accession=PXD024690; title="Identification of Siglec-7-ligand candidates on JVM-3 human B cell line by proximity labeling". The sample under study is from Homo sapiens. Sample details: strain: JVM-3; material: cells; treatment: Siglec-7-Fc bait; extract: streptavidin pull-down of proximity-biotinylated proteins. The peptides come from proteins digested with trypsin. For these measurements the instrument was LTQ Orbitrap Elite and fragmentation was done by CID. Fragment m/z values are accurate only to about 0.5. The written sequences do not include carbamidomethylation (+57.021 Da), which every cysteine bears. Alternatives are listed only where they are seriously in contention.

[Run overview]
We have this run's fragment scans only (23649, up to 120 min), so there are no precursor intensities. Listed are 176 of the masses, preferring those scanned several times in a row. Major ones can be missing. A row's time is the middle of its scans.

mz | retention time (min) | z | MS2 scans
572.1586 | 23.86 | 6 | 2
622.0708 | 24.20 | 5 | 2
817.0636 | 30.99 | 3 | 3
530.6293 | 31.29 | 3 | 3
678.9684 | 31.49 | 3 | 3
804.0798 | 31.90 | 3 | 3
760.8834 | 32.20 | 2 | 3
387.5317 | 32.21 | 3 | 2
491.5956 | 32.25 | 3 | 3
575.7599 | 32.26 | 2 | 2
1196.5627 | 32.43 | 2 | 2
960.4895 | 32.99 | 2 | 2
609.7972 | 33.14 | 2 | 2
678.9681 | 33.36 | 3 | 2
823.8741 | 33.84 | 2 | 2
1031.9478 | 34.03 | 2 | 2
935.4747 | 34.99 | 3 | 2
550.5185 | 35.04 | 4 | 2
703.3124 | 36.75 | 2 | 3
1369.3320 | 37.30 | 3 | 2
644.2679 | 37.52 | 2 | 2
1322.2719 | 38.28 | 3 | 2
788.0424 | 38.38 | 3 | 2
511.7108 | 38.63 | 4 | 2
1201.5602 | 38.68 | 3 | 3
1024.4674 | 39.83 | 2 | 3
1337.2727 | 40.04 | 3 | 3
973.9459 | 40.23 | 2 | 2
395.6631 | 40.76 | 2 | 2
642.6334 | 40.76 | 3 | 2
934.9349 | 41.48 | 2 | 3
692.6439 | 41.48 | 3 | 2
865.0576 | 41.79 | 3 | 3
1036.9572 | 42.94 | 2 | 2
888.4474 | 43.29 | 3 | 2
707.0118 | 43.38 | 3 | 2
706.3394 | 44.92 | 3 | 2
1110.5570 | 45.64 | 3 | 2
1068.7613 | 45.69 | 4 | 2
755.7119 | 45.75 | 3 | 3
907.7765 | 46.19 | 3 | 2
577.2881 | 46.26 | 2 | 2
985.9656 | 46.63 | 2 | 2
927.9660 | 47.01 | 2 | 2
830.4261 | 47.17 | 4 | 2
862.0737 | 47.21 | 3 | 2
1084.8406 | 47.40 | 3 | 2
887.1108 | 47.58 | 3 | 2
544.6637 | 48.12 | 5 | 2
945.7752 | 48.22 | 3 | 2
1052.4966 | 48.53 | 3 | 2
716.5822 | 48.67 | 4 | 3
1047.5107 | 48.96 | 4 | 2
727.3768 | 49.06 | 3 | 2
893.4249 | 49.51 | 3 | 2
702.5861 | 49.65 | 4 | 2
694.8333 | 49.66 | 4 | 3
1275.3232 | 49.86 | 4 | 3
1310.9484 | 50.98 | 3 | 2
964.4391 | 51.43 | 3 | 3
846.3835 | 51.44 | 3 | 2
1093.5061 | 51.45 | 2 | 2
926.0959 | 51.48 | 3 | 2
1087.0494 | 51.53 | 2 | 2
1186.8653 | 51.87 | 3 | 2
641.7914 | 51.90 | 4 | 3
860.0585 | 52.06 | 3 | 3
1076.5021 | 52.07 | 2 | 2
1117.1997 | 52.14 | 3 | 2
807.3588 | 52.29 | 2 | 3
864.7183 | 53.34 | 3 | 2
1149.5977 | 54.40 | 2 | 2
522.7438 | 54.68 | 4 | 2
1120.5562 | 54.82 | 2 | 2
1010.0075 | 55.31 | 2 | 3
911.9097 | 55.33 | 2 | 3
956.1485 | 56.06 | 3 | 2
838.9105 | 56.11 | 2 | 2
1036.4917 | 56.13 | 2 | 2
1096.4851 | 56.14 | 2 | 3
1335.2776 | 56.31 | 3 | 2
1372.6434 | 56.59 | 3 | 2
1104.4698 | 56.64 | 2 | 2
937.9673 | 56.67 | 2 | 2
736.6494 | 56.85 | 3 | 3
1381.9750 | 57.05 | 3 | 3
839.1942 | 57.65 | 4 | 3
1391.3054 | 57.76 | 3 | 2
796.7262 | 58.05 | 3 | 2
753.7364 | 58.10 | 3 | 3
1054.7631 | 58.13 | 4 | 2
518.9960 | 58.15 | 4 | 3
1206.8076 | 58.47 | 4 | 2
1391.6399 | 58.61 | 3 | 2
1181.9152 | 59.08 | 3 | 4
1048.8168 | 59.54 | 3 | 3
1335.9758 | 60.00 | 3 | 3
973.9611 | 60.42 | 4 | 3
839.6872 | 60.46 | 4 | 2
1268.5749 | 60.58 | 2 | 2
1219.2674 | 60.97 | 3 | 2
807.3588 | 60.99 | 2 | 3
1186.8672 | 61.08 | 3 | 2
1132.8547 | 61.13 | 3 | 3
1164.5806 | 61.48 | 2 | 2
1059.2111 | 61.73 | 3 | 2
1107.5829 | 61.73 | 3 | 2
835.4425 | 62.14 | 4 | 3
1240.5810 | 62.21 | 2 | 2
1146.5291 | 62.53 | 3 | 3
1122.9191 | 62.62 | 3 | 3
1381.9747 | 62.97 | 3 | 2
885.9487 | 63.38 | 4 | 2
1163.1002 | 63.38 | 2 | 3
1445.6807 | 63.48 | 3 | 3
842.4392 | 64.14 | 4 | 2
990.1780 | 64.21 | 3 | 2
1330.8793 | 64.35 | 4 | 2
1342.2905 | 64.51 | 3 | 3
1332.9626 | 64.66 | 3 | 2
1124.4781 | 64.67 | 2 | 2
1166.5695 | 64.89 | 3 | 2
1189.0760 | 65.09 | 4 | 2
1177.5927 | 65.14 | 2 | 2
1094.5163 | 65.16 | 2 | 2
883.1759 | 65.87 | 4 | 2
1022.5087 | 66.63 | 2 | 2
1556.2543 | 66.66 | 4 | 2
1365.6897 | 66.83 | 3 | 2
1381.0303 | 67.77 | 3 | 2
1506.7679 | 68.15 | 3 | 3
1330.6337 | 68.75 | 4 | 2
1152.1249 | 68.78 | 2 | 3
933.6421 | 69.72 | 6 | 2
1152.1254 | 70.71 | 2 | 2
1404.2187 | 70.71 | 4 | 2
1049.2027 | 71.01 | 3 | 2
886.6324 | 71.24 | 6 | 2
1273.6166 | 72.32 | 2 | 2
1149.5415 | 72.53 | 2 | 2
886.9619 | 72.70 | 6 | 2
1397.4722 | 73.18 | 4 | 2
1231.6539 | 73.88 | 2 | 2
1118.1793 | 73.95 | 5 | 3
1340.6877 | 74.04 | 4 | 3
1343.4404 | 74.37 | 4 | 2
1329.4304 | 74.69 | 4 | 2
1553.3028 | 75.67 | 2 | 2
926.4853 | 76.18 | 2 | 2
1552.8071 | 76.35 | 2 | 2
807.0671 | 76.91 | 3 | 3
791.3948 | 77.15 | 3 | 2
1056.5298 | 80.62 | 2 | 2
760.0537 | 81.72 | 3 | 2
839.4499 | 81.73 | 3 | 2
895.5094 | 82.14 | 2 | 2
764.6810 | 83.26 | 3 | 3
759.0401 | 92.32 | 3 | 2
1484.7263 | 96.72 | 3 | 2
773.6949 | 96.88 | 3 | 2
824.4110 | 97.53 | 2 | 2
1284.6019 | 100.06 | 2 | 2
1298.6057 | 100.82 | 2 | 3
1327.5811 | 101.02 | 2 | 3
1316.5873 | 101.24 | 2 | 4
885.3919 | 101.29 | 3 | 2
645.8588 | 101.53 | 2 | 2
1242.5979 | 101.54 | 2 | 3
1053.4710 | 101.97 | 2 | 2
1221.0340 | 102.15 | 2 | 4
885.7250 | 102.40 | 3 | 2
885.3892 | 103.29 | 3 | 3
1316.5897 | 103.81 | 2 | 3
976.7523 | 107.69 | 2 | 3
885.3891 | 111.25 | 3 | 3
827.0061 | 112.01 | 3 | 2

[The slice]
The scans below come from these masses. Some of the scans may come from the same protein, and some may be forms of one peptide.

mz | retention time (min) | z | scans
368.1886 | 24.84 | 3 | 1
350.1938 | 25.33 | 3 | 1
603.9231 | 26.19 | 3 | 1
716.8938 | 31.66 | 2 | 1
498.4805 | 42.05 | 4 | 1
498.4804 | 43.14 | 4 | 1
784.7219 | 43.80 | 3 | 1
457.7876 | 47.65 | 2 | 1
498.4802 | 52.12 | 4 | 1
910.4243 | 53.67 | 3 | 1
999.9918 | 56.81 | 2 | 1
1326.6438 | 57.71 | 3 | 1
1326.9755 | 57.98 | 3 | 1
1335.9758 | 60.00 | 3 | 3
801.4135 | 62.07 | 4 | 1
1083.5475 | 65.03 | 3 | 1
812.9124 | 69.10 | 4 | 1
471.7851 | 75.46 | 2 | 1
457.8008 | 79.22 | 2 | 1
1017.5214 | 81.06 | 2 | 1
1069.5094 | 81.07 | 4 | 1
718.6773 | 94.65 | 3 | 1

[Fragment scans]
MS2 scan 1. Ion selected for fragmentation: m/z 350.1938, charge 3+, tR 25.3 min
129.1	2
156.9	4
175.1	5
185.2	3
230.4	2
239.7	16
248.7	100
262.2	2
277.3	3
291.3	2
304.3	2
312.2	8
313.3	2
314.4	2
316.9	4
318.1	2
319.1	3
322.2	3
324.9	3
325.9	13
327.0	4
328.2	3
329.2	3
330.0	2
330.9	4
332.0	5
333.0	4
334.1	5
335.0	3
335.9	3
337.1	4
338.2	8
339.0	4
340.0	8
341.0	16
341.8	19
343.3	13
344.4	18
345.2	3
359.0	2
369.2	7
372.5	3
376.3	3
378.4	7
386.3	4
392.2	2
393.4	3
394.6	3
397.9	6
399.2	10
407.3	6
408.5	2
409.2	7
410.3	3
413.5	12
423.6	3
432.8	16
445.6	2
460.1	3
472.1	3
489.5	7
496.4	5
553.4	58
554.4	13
Candidates: {"ALRPDPSHR": 0.99}
Source protein: Transmembrane protein C16orf54 (C16orf54, Q6UWD8)
Fragment ions:
- 175.1: y1
- 185.2: b2
- 239.7: y4-H2O 2+
- 248.7: y4 2+
- 312.2: y2
- 325.9: b6 2+
- 341.0: b3
- 344.4: precursor-H2O 3+
- 399.2: y3
- 432.8: y7 2+
- 553.4: b5
- 554.4: b5 isotope

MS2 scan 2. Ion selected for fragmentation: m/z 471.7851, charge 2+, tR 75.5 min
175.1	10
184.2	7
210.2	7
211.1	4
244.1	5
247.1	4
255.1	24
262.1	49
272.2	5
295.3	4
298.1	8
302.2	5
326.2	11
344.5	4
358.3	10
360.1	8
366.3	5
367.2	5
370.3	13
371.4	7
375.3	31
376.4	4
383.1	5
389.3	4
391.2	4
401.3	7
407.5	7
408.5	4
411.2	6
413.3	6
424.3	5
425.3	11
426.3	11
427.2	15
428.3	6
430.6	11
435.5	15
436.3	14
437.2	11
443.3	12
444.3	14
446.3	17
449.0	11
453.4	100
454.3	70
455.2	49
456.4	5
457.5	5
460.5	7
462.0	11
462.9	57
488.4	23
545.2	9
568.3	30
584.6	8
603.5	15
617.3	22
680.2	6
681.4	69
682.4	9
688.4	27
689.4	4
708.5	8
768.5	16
Candidates: {"[Formyl]-LIAELLSR": 0.90}
Source protein: A-kinase anchor protein 17A (AKAP17A, Q02040) (or a close relative)
Fragment ions:
- 175.1: y1
- 244.1: y2-H2O
- 255.1: b2
- 262.1: y2
- 298.1: a3
- 326.2: b3
- 375.3: y3
- 376.4: y3 isotope
- 401.3: y7 2+
- 427.2: a4
- 462.9: precursor-H2O 2+
- 488.4: y4
- 568.3: b5
- 617.3: y5
- 681.4: b6
- 682.4: b6 isotope
- 688.4: y6
- 689.4: y6 isotope
- 768.5: b7

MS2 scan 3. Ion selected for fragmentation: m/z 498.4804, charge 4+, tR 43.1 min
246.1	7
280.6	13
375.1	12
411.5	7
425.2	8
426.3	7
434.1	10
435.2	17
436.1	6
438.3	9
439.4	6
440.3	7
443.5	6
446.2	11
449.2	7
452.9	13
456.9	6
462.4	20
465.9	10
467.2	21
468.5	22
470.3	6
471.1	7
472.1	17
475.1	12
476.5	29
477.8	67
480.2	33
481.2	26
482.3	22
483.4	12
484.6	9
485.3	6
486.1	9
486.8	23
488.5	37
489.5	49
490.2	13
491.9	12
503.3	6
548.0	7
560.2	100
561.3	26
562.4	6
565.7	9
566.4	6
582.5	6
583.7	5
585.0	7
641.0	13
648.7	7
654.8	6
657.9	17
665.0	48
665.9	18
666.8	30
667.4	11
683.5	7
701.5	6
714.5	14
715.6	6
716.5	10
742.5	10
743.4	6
Candidates: unknown

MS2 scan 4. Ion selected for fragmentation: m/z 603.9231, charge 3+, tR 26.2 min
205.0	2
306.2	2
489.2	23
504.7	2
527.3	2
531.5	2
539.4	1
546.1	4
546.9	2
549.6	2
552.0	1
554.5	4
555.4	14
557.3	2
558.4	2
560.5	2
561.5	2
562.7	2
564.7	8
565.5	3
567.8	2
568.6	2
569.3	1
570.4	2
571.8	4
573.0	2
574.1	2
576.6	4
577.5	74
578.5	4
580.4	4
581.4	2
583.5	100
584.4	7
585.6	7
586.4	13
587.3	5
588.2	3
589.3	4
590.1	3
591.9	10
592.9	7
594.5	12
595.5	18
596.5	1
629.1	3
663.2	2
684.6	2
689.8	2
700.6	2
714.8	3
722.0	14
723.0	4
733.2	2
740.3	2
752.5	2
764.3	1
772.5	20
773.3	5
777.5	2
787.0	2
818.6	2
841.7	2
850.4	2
Candidates: {"[Formyl]-THTGEKPYQCSECGK": 0.30, "T[Formyl]HTGEKPYQCSECGK": 0.05, "none of these": 0.65}
Localization is not certain.
Source protein: Zinc finger protein 22 (ZNF22, P17026) (or a close relative), if the peptide is right
Fragment ions for the first candidate:
- 564.7: y9 2+
- 580.4: y5
- 722.0: y12 2+
- 772.5: y13 2+
- 850.4: y7-H2O

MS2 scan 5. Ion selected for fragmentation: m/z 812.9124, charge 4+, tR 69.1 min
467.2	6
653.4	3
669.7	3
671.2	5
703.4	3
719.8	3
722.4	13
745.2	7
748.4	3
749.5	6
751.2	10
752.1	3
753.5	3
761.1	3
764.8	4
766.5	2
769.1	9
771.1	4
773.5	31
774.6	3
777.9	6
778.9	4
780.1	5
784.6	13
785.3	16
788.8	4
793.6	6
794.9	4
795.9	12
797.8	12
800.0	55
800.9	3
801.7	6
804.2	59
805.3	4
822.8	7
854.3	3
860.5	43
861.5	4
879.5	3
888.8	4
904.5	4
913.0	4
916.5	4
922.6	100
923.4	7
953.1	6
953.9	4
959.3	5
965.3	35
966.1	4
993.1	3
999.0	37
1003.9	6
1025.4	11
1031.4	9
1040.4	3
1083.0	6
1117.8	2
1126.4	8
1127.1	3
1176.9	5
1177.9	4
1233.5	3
Candidates: {"[Formyl]-INTQWLLTSGTTEANAWKSTLVGHDTFTK": 0.70, "INT[Formyl]QWLLTSGTTEANAWKSTLVGHDTFTK": 0.10, "none of these": 0.20}
Localization is not certain.
Source protein: Streptavidin (P22629, Streptomyces avidinii), a common contaminant
Fragment ions for the first candidate:
- 467.2: b4-H2O
- 722.4: y20 3+
- 748.4: y6
- 751.2: y21 3+
- 784.6: b6 or y22 3+
- 795.9: y14 2+
- 860.5: y24 3+
- 904.5: y8
- 922.6: y25 3+
- 953.1: y17 2+
- 965.3: y26 3+
- 999.0: y27 3+
- 1126.4: y21 2+

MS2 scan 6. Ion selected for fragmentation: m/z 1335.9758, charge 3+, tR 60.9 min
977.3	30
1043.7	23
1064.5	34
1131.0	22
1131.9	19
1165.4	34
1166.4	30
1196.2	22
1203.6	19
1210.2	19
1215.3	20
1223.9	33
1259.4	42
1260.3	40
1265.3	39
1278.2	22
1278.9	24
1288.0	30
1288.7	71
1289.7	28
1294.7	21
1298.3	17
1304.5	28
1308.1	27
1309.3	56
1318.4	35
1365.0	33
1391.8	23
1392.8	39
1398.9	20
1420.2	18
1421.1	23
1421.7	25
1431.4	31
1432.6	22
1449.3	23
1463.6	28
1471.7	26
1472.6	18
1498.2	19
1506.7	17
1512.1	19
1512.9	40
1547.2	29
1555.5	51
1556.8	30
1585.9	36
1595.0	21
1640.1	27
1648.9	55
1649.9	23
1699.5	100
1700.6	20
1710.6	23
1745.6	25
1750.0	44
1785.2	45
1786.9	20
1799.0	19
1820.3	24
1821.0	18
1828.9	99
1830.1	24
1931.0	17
Candidates: {"[Formyl]-NAHSATTWSGQYVGGAEARINTQWLLTSGTTEANAWK": 0.15, "NAHS[Formyl]ATTWSGQYVGGAEARINTQWLLTSGTTEANAWK": 0.05, "NAHSATT[Formyl]WSGQYVGGAEARINTQWLLTSGTTEANAWK": 0.05, "NAHSAT[Formyl]TWSGQYVGGAEARINTQWLLTSGTTEANAWK": 0.05, "none of these": 0.70}
Localization is not certain.
Source protein: Streptavidin (P22629, Streptomyces avidinii), a common contaminant, if the peptide is right
Fragment ions for the first candidate:
- 977.3: y9
- 1043.7: b20 2+
- 1064.5: y10
- 1131.0: y20 2+
- 1165.4: y11
- 1166.4: y11 isotope
- 1215.3: b23 2+
- 1259.4: y23 2+
- 1265.3: y35 3+
- 1288.0: y24 2+
- 1308.1: b24 2+
- 1365.0: b25 2+
- 1391.8: y13
- 1421.1: b26 2+
- 1431.4: b13
- 1471.7: b27 2+ or b14-NH3
- 1512.1: y28 2+
- 1555.5: y29 2+
- 1745.6: b17
- 1785.2: y33 2+

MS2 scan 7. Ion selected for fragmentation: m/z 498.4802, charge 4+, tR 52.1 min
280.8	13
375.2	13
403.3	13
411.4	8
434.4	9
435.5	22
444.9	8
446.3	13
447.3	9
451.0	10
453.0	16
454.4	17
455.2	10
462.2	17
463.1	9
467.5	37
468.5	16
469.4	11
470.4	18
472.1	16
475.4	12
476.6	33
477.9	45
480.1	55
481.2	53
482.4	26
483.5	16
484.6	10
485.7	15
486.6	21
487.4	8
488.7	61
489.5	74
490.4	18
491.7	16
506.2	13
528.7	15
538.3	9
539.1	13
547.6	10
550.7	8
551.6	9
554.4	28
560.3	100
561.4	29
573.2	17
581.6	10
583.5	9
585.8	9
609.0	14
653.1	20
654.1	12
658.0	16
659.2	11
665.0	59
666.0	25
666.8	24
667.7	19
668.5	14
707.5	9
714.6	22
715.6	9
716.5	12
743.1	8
Candidates: no confident match

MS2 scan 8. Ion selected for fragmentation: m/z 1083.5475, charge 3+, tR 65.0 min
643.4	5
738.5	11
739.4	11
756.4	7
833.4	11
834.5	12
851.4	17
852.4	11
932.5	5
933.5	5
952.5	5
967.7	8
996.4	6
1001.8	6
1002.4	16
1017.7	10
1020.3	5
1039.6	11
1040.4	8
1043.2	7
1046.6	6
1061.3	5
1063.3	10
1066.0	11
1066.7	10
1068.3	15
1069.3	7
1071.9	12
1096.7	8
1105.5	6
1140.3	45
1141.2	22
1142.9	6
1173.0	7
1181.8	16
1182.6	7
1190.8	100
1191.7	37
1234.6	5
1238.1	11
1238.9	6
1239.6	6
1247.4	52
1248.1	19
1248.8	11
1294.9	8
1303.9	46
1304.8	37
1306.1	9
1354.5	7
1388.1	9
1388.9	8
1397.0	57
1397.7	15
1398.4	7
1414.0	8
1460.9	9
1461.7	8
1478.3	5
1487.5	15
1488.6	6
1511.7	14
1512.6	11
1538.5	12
Candidates: {"INTQWLLTSGTTEANAWKSTLVGHDTFT[Formyl]K": 0.55, "INTQWLLTSGTTEANAWKSTLVGHDT[Formyl]FTK": 0.20, "none of these": 0.25}
Localization is not certain.
Source protein: Streptavidin (P22629, Streptomyces avidinii), a common contaminant, if the peptide is right
Fragment ions for the first candidate:
- 643.4: b5
- 738.5: b6-H2O
- 739.4: b6-NH3
- 756.4: b6
- 833.4: y7
- 851.4: b16 2+ or b7-H2O
- 932.5: y8
- 952.5: b8-H2O
- 1017.7: y18 2+
- 1039.6: b9-H2O
- 1040.4: b9-H2O isotope
- 1068.3: y19 2+
- 1140.3: y21 2+
- 1181.8: y22-H2O 2+
- 1190.8: y22 2+
- 1247.4: y23 2+
- 1303.9: y24 2+
- 1306.1: b24 2+
- 1397.0: y25 2+
- 1414.0: b26 2+
- 1460.9: y26 2+
- 1478.3: b27-H2O 2+
- 1487.5: b27 2+
- 1511.7: y27 2+

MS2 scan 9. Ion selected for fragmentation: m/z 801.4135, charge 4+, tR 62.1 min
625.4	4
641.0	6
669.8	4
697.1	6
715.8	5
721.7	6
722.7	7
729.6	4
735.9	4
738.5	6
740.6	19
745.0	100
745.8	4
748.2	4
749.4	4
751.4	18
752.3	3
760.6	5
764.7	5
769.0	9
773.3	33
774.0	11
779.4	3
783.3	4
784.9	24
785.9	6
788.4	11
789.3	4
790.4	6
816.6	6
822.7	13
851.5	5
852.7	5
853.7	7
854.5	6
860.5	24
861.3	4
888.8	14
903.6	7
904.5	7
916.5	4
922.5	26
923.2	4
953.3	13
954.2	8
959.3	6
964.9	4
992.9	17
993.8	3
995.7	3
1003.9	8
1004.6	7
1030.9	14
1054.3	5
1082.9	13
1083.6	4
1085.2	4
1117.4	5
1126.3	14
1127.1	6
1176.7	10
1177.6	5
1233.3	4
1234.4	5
Candidates: {"INT[Dehydrated]QWLLTSGTTEANAWKSTLVGHDTFTK": 0.80, "none of these": 0.20}
Source protein: Streptavidin (P22629, Streptomyces avidinii), a common contaminant, if the peptide is right
Fragment ions:
- 625.4: b5
- 738.5: b6
- 751.4: y21 3+ or y13-H2O 2+
- 784.9: y22 3+
- 788.4: y7-NH3
- 789.3: y7-NH3 isotope
- 822.7: y23 3+
- 851.5: b7
- 860.5: y24 3+
- 888.8: y16 2+
- 922.5: y25 3+
- 953.3: y17 2+
- 992.9: y27 3+
- 1030.9: y28 3+
- 1082.9: y20 2+
- 1126.3: y21 2+
- 1176.7: y22 2+

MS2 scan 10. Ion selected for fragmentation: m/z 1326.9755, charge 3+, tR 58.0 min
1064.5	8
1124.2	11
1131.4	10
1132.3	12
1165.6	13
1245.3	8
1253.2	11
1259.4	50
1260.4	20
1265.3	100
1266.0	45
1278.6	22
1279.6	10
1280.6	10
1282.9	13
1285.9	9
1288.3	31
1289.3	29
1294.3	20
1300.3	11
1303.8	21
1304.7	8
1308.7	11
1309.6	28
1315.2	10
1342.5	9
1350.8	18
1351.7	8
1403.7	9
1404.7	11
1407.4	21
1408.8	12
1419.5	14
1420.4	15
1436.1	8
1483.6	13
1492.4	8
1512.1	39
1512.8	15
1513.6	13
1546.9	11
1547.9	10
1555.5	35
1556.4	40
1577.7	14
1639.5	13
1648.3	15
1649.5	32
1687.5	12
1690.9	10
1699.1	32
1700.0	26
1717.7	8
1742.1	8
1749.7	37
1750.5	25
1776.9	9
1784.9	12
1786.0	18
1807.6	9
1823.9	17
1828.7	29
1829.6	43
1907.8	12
Candidates: {"NAHSATTWSGQYVGGAEARIN[Deamidated]TQWLLTSGTTEANAWK": 0.30, "NAHSATTWSGQYVGGAEARINTQ[Deamidated]WLLTSGTTEANAWK": 0.25, "NAHSATTWSGQYVGGAEARINTQWLLTSGTTEANAWK selected as M+1": 0.20, "N[Deamidated]AHSATTWSGQYVGGAEARINTQWLLTSGTTEANAWK": 0.15}
Source protein: Streptavidin (P22629, Streptomyces avidinii), a common contaminant
Fragment ions for the first candidate:
- 1064.5: y10
- 1165.6: y11
- 1265.3: y35 3+
- 1278.6: y12
- 1279.6: y12 isotope
- 1403.7: b13
- 1483.6: y27 2+
- 1512.1: y28 2+
- 1555.5: y29 2+
- 1577.7: y14
- 1699.1: y31 2+
- 1717.7: b17
- 1749.7: y32 2+
- 1823.9: b35 2+

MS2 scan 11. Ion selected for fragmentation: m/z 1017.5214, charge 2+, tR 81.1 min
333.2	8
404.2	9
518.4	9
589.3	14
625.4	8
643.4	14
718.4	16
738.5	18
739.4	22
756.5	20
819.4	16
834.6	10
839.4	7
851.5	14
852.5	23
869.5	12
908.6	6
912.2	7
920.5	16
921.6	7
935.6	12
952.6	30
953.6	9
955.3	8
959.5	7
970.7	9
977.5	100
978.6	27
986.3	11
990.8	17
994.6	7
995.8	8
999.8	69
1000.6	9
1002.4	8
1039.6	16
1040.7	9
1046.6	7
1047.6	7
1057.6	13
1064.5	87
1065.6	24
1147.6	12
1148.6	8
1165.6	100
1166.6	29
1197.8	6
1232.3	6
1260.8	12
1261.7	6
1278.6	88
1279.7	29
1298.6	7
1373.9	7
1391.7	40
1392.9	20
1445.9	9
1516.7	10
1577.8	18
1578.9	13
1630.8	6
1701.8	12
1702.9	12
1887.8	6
Candidates: {"INTQWLLTSGTTEANAWK": 0.99}
Source protein: Streptavidin (P22629, Streptomyces avidinii), a common contaminant
Fragment ions:
- 333.2: y2
- 404.2: y3
- 518.4: y4
- 589.3: y5
- 625.4: b5-H2O
- 643.4: b5
- 718.4: y6
- 738.5: b6-H2O
- 739.4: b6-NH3
- 756.5: b6
- 819.4: y7
- 851.5: b7-H2O
- 852.5: b7-NH3
- 869.5: b7
- 920.5: y8
- 921.6: y8 isotope
- 952.6: b8-H2O
- 959.5: y9-H2O
- 970.7: b8
- 977.5: y9
- 978.6: y9 isotope
- 1039.6: b9-H2O
- 1040.7: b9-H2O isotope
- 1046.6: y10-H2O
- 1047.6: y10-NH3
- 1057.6: b9
- 1064.5: y10
- 1065.6: y10 isotope
- 1147.6: y11-H2O
- 1165.6: y11
- 1166.6: y11 isotope
- 1197.8: b11-H2O
- 1278.6: y12
- 1279.7: y12 isotope
- 1298.6: b12-H2O
- 1373.9: y13-H2O
- 1391.7: y13
- 1392.9: y13 isotope
- 1445.9: b13
- 1516.7: b14
- 1577.8: y14
- 1578.9: y14 isotope
- 1630.8: b15
- 1701.8: b16
- 1702.9: b16 isotope
- 1887.8: b17

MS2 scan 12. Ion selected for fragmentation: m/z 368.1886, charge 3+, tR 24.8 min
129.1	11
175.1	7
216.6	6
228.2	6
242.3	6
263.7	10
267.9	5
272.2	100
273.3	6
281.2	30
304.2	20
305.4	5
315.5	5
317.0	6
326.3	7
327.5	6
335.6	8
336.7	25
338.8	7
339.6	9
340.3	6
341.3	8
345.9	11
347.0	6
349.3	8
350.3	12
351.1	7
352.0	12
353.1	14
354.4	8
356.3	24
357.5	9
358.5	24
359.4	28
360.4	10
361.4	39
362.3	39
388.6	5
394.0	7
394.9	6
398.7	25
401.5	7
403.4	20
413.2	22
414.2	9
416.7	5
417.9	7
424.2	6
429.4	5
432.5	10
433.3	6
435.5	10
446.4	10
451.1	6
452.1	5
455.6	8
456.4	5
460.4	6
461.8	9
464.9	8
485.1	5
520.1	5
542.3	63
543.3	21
Candidates: {"[Formyl]-RVEEEKER": 0.75, "none of these": 0.25}
Source protein: A-kinase anchor protein 17A (AKAP17A, Q02040), if the peptide is right
Fragment ions:
- 175.1: y1
- 281.2: y4 2+
- 304.2: y2
- 345.9: y5 2+
- 413.2: b3
- 432.5: y3
- 542.3: b4
- 543.3: b4 isotope

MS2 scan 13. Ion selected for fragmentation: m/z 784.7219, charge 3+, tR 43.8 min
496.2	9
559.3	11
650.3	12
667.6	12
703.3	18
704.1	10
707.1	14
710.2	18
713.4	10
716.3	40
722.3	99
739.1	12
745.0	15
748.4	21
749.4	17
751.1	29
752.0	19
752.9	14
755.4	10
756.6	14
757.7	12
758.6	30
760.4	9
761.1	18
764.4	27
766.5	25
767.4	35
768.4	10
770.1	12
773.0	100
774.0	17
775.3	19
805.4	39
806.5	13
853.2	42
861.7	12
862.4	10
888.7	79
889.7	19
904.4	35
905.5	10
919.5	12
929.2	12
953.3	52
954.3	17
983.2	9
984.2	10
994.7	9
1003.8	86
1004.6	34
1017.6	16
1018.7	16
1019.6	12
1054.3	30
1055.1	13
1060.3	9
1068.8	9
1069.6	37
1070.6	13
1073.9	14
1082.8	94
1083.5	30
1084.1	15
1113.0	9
Candidates: {"TSGTTEANAWKSTLVGHDTFTK": 0.99}
Source protein: Streptavidin (P22629, Streptomyces avidinii), a common contaminant
Fragment ions:
- 496.2: y4
- 667.6: y12 2+
- 722.3: y20 3+
- 748.4: y6
- 760.4: y13 2+
- 805.4: y7
- 806.5: y7 isotope
- 853.2: y15 2+
- 888.7: y16 2+
- 904.4: y8
- 905.5: y8 isotope
- 929.2: b18 2+
- 953.3: y17 2+
- 1003.8: y18 2+
- 1017.6: y9
- 1054.3: y19 2+
- 1082.8: y20 2+

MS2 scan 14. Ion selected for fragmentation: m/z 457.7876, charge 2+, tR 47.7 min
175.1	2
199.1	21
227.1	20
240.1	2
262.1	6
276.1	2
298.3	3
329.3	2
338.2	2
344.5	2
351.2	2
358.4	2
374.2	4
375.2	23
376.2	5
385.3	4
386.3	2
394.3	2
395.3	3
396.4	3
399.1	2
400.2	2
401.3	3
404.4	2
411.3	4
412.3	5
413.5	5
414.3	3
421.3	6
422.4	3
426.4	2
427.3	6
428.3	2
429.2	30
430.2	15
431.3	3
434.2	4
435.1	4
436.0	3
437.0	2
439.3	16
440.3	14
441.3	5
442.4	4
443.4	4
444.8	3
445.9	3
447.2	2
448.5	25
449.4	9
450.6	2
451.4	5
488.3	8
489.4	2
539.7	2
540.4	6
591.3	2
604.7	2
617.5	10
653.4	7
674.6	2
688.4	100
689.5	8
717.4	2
Relative to scan 2, the neutral mass is about 28.00 Da lighter. The peaks in common include scan 2's y1, y2, y3, y4, y5 and y6. Shifted by that mass: scan 2's b2 to 227.1, b3 to 298.3, b5 to 540.4, b6 to 653.4.
Candidates: {"LIAELLSR": 0.99}
Source protein: A-kinase anchor protein 17A (AKAP17A, Q02040) (or a close relative)
Fragment ions:
- 175.1: y1
- 199.1: a2
- 227.1: b2
- 262.1: y2
- 298.3: b3
- 375.2: y3
- 376.2: y3 isotope
- 427.3: b4
- 428.3: b4 isotope
- 488.3: y4
- 489.4: y4 isotope
- 540.4: b5
- 617.5: y5
- 653.4: b6
- 688.4: y6
- 689.5: y6 isotope

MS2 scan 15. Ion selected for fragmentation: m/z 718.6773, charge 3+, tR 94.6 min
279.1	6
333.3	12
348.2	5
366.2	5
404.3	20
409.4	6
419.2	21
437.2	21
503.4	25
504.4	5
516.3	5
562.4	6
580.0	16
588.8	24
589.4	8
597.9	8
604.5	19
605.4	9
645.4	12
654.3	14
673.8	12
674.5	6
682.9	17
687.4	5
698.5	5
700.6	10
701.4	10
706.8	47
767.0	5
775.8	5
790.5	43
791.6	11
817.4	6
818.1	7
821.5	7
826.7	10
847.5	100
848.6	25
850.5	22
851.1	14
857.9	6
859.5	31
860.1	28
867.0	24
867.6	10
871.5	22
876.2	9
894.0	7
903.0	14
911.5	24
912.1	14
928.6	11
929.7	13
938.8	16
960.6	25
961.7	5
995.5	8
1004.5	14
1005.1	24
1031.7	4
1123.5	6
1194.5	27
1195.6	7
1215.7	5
Candidates: {"YDSAPATDGSGTALGWTVAWK": 0.99}
Source protein: Streptavidin (P22629, Streptomyces avidinii), a common contaminant
Fragment ions:
- 279.1: b2
- 333.3: y2
- 348.2: b3-H2O
- 366.2: b3
- 404.3: y3
- 419.2: b4-H2O
- 437.2: b4
- 503.4: y4
- 504.4: y4 isotope
- 562.4: b12 2+
- 588.8: b13-H2O 2+
- 597.9: b13 2+
- 604.5: y5
- 645.4: b14-H2O 2+
- 654.3: b14 2+
- 682.9: b15 2+
- 790.5: y6
- 791.6: y6 isotope
- 817.4: b17-H2O 2+
- 821.5: b8
- 826.7: b17 2+
- 847.5: y7
- 848.6: y7 isotope
- 850.5: a9 or y17-H2O 2+
- 859.5: y17 2+
- 867.0: b18-H2O 2+
- 876.2: b18 2+
- 911.5: b19 2+
- 929.7: y19-H2O 2+
- 938.8: y19 2+
- 960.6: y8
- 961.7: y8 isotope
- 995.5: b20-H2O 2+
- 1004.5: b20 2+
- 1031.7: y9
- 1123.5: b12
- 1194.5: b13
- 1195.6: b13 isotope

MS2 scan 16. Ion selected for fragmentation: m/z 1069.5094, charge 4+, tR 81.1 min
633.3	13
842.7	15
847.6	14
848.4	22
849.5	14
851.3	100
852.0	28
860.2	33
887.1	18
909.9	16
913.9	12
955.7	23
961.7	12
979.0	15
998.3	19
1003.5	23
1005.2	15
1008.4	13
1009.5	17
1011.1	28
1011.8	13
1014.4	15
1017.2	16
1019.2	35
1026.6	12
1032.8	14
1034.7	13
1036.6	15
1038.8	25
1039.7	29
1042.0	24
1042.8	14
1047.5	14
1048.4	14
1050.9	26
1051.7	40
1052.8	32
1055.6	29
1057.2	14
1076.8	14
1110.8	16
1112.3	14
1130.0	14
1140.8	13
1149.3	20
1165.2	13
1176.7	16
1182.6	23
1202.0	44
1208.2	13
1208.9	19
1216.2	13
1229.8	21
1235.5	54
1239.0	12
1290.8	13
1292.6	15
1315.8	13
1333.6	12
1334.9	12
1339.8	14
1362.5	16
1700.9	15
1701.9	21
Candidates: unknown

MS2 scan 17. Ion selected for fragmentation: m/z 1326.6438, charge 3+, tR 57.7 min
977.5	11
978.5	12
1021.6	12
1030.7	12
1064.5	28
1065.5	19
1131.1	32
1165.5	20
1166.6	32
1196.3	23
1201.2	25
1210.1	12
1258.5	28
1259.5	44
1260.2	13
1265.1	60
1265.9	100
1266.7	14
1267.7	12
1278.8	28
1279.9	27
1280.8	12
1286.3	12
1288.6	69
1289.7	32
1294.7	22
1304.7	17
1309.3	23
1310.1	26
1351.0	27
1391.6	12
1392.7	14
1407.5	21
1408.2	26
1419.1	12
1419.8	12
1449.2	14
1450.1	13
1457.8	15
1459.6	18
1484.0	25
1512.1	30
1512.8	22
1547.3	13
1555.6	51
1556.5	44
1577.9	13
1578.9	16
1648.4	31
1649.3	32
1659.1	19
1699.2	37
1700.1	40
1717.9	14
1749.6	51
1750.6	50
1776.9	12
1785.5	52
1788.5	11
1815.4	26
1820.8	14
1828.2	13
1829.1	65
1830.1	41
Compared with scan 11, this peptide measures about 1943.88 Da heavier. The peaks in common include that scan's y9, y10, y11, y12, y13 and y14.
Candidates: {"NAHSATTWSGQYVGGAEARINTQWLLTSGTTEANAWK": 0.99}
Source protein: Streptavidin (P22629, Streptomyces avidinii), a common contaminant
Fragment ions:
- 977.5: y9
- 1064.5: y10
- 1065.5: y10 isotope
- 1131.1: y20 2+
- 1165.5: y11
- 1166.6: y32 3+
- 1201.2: b23 2+
- 1259.5: y23 2+
- 1265.1: y35 3+
- 1278.8: y12
- 1279.9: y12 isotope
- 1288.6: y24 2+ or y36 3+
- 1304.7: b12
- 1351.0: b25 2+
- 1391.6: y13
- 1407.5: b26 2+
- 1419.1: y26 2+
- 1457.8: b27 2+
- 1512.1: y28 2+
- 1555.6: y29 2+
- 1577.9: y14
- 1648.4: y30 2+
- 1699.2: y31 2+
- 1717.9: b17
- 1749.6: y32 2+

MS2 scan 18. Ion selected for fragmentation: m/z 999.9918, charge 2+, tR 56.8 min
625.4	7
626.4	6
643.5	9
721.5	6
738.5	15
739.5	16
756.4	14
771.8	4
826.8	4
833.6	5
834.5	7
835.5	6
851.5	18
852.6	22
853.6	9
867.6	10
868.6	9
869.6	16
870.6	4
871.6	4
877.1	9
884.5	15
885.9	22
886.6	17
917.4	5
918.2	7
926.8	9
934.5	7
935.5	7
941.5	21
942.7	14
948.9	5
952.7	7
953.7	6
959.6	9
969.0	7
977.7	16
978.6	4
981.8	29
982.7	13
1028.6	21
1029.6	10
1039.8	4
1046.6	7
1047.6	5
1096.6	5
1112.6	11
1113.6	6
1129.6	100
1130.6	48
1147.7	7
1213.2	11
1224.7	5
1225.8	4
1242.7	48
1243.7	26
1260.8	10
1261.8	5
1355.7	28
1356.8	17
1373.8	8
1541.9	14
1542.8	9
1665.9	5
Candidates: no peptide assigned

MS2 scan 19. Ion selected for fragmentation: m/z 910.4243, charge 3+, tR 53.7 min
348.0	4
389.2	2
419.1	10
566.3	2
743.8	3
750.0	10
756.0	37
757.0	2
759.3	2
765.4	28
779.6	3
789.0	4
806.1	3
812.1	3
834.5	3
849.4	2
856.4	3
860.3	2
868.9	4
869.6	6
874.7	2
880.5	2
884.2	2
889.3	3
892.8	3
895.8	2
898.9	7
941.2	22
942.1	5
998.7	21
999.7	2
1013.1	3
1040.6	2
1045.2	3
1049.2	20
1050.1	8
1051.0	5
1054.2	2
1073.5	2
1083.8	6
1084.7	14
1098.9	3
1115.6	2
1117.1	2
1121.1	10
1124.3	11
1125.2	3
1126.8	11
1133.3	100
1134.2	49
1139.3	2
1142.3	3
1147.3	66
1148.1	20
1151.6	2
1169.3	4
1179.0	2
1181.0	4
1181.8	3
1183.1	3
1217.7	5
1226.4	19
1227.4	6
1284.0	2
Candidates: {"YDS[Formyl]APATDGSGTALGWTVAWKNNYR": 0.45, "[Formyl]-YDSAPATDGSGTALGWTVAWKNNYR": 0.25, "YDSAPAT[Formyl]DGSGTALGWTVAWKNNYR": 0.10, "none of these": 0.20}
Localization is not certain.
Source protein: Streptavidin (P22629, Streptomyces avidinii), a common contaminant, if the peptide is right
Fragment ions for the first candidate:
- 756.0: y21 3+
- 868.9: y15 2+
- 941.2: y17 2+
- 998.7: y18 2+
- 1049.2: y19 2+
- 1084.7: y20 2+
- 1124.3: y21-NH3 2+ or y21-H2O 2+
- 1133.3: y21 2+
- 1139.3: b22 2+
- 1226.4: y23 2+

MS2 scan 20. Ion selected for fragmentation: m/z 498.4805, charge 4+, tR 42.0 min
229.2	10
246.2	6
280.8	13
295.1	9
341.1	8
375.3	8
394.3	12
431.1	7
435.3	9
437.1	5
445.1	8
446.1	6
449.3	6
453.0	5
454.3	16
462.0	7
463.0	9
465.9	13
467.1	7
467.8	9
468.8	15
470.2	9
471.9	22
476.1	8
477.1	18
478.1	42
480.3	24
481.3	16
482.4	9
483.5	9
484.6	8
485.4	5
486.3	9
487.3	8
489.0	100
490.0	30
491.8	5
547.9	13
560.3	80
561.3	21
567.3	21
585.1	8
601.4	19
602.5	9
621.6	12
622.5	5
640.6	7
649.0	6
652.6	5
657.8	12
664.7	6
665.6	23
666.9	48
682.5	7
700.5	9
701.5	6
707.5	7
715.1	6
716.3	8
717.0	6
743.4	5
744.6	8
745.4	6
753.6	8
Candidates: {"NAHSATT[Formyl]WSGQYVGGAEAR": 0.25, "NAHSAT[Formyl]TWSGQYVGGAEAR": 0.20, "[Formyl]-NAHSATTWSGQYVGGAEAR": 0.20, "NAHSATTWS[Formyl]GQYVGGAEAR": 0.15, "none of these": 0.20}
Localization is not certain.
Source protein: Streptavidin (P22629, Streptomyces avidinii), a common contaminant, if the peptide is right
Fragment ions for the first candidate:
- 246.2: y2
- 280.8: y6 2+
- 295.1: a3
- 375.3: y3
- 547.9: y11 2+
- 560.3: y6
- 561.3: y6 isotope
- 666.9: b12 2+
- 716.3: b13 2+

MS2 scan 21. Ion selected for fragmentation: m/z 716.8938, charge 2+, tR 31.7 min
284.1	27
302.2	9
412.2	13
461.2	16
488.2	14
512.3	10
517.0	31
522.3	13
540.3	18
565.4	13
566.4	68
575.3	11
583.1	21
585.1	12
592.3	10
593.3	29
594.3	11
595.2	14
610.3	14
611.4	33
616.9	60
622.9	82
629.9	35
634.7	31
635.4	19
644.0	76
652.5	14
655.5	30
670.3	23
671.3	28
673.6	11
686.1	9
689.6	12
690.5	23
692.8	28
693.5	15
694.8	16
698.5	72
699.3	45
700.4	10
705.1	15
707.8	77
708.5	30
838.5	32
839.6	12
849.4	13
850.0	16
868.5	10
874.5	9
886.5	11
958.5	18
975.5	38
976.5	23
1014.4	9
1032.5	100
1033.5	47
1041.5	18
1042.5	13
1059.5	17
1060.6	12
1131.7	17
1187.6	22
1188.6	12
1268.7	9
Candidates: {"STLVGHDTFTKVK": 0.99}
Source protein: Streptavidin (P22629, Streptomyces avidinii), a common contaminant
Fragment ions:
- 284.1: b3-H2O
- 302.2: b3
- 488.2: y8 2+
- 517.0: y9 2+
- 566.4: y10 2+
- 595.2: b6
- 622.9: y11 2+
- 644.0: b12 2+
- 673.6: y12 2+
- 707.8: precursor-H2O 2+
- 838.5: y7
- 839.6: y7 isotope
- 958.5: b9
- 975.5: y8
- 976.5: y8 isotope
- 1032.5: y9
- 1033.5: y9 isotope
- 1041.5: b10-H2O
- 1042.5: b10-H2O isotope
- 1059.5: b10
- 1060.6: b10 isotope
- 1131.7: y10
- 1187.6: b11
- 1188.6: b11 isotope
- 1268.7: b12-H2O

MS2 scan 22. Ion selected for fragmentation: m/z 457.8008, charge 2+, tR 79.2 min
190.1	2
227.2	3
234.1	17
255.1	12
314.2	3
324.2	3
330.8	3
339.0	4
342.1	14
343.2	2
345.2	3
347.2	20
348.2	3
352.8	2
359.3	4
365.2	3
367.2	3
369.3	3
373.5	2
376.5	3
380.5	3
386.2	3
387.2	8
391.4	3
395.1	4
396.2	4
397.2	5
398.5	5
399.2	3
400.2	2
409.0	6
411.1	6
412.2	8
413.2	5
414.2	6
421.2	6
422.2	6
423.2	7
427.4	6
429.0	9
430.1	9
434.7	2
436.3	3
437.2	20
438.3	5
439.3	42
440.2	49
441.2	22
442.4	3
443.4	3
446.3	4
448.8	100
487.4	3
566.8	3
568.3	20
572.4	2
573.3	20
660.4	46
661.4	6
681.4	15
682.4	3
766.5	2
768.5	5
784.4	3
Candidates: {"[Formyl]-LLSILLSK": 0.90}
Source protein: A-kinase anchor protein 17A (AKAP17A, Q02040) (or a close relative)
Fragment ions:
- 227.2: a2
- 234.1: y2
- 255.1: b2
- 314.2: a3
- 324.2: b3-H2O
- 342.1: b3
- 347.2: y3
- 387.2: y7 2+
- 437.2: b4-H2O
- 438.3: b4-H2O isotope
- 448.8: precursor-H2O 2+
- 568.3: b5
- 573.3: y5
- 660.4: y6
- 661.4: y6 isotope
- 681.4: b6
- 682.4: b6 isotope
- 768.5: b7

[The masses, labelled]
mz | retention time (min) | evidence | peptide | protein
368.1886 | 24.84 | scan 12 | [Formyl]-RVEEEKER (uncertain) | AKAP17A, if the peptide is right
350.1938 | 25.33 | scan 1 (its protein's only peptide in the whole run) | ALRPDPSHR | C16orf54 (rests on one peptide)
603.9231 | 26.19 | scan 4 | [Formyl]-THTGEKPYQCSECGK (only a guess) | ZNF22 (or a close relative), if the peptide is right
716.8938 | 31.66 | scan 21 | STLVGHDTFTKVK | Streptavidin (P22629) of Streptomyces avidinii, a contaminant
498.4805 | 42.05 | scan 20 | NAHSATT[Formyl]WSGQYVGGAEAR (only a guess) | Streptavidin (P22629) of Streptomyces avidinii, a contaminant, if the peptide is right
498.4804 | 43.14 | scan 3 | not assigned | -
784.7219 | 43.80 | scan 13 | TSGTTEANAWKSTLVGHDTFTK | Streptavidin (P22629) of Streptomyces avidinii, a contaminant
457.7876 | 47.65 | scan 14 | LIAELLSR | AKAP17A (or a close relative)
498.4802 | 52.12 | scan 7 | not assigned | -
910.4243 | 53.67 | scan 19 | YDS[Formyl]APATDGSGTALGWTVAWKNNYR (only a guess) | Streptavidin (P22629) of Streptomyces avidinii, a contaminant, if the peptide is right
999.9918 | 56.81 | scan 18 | not assigned | -
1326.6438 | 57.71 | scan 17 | NAHSATTWSGQYVGGAEARINTQWLLTSGTTEANAWK | Streptavidin (P22629) of Streptomyces avidinii, a contaminant
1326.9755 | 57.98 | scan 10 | NAHSATTWSGQYVGGAEARIN[Deamidated]TQWLLTSGTTEANAWK (modification uncertain) | Streptavidin (P22629) of Streptomyces avidinii, a contaminant
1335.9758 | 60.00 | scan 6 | [Formyl]-NAHSATTWSGQYVGGAEARINTQWLLTSGTTEANAWK (only a guess) | Streptavidin (P22629) of Streptomyces avidinii, a contaminant, if the peptide is right
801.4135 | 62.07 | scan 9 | INT[Dehydrated]QWLLTSGTTEANAWKSTLVGHDTFTK (uncertain) | Streptavidin (P22629) of Streptomyces avidinii, a contaminant, if the peptide is right
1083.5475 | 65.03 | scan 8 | INTQWLLTSGTTEANAWKSTLVGHDTFT[Formyl]K (uncertain) | Streptavidin (P22629) of Streptomyces avidinii, a contaminant, if the peptide is right
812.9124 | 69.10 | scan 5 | [Formyl]-INTQWLLTSGTTEANAWKSTLVGHDTFTK (site uncertain) | Streptavidin (P22629) of Streptomyces avidinii, a contaminant
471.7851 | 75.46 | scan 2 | [Formyl]-LIAELLSR | AKAP17A (or a close relative)
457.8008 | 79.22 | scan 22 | [Formyl]-LLSILLSK | AKAP17A (or a close relative)
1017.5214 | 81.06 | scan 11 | INTQWLLTSGTTEANAWK | Streptavidin (P22629) of Streptomyces avidinii, a contaminant
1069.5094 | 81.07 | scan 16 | not assigned | -
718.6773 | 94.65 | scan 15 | YDSAPATDGSGTALGWTVAWK | Streptavidin (P22629) of Streptomyces avidinii, a contaminant

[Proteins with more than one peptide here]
- Scans 2, 14 and 22: 2 peptides of A-kinase anchor protein 17A (AKAP17A, Q02040). These scans cover residues 375-382 and 438-445 of its 695 residues. Each could also come from a close relative. Scan 12 may belong here too.
- Scans 5, 10, 11, 13, 15, 17 and 21: 6 peptides of Streptavidin (P22629, Streptomyces avidinii), a common contaminant. These scans cover residues 84-104 and 109-158 of its 183 residues. Scans 6, 8, 9, 19 and 20 may belong here too.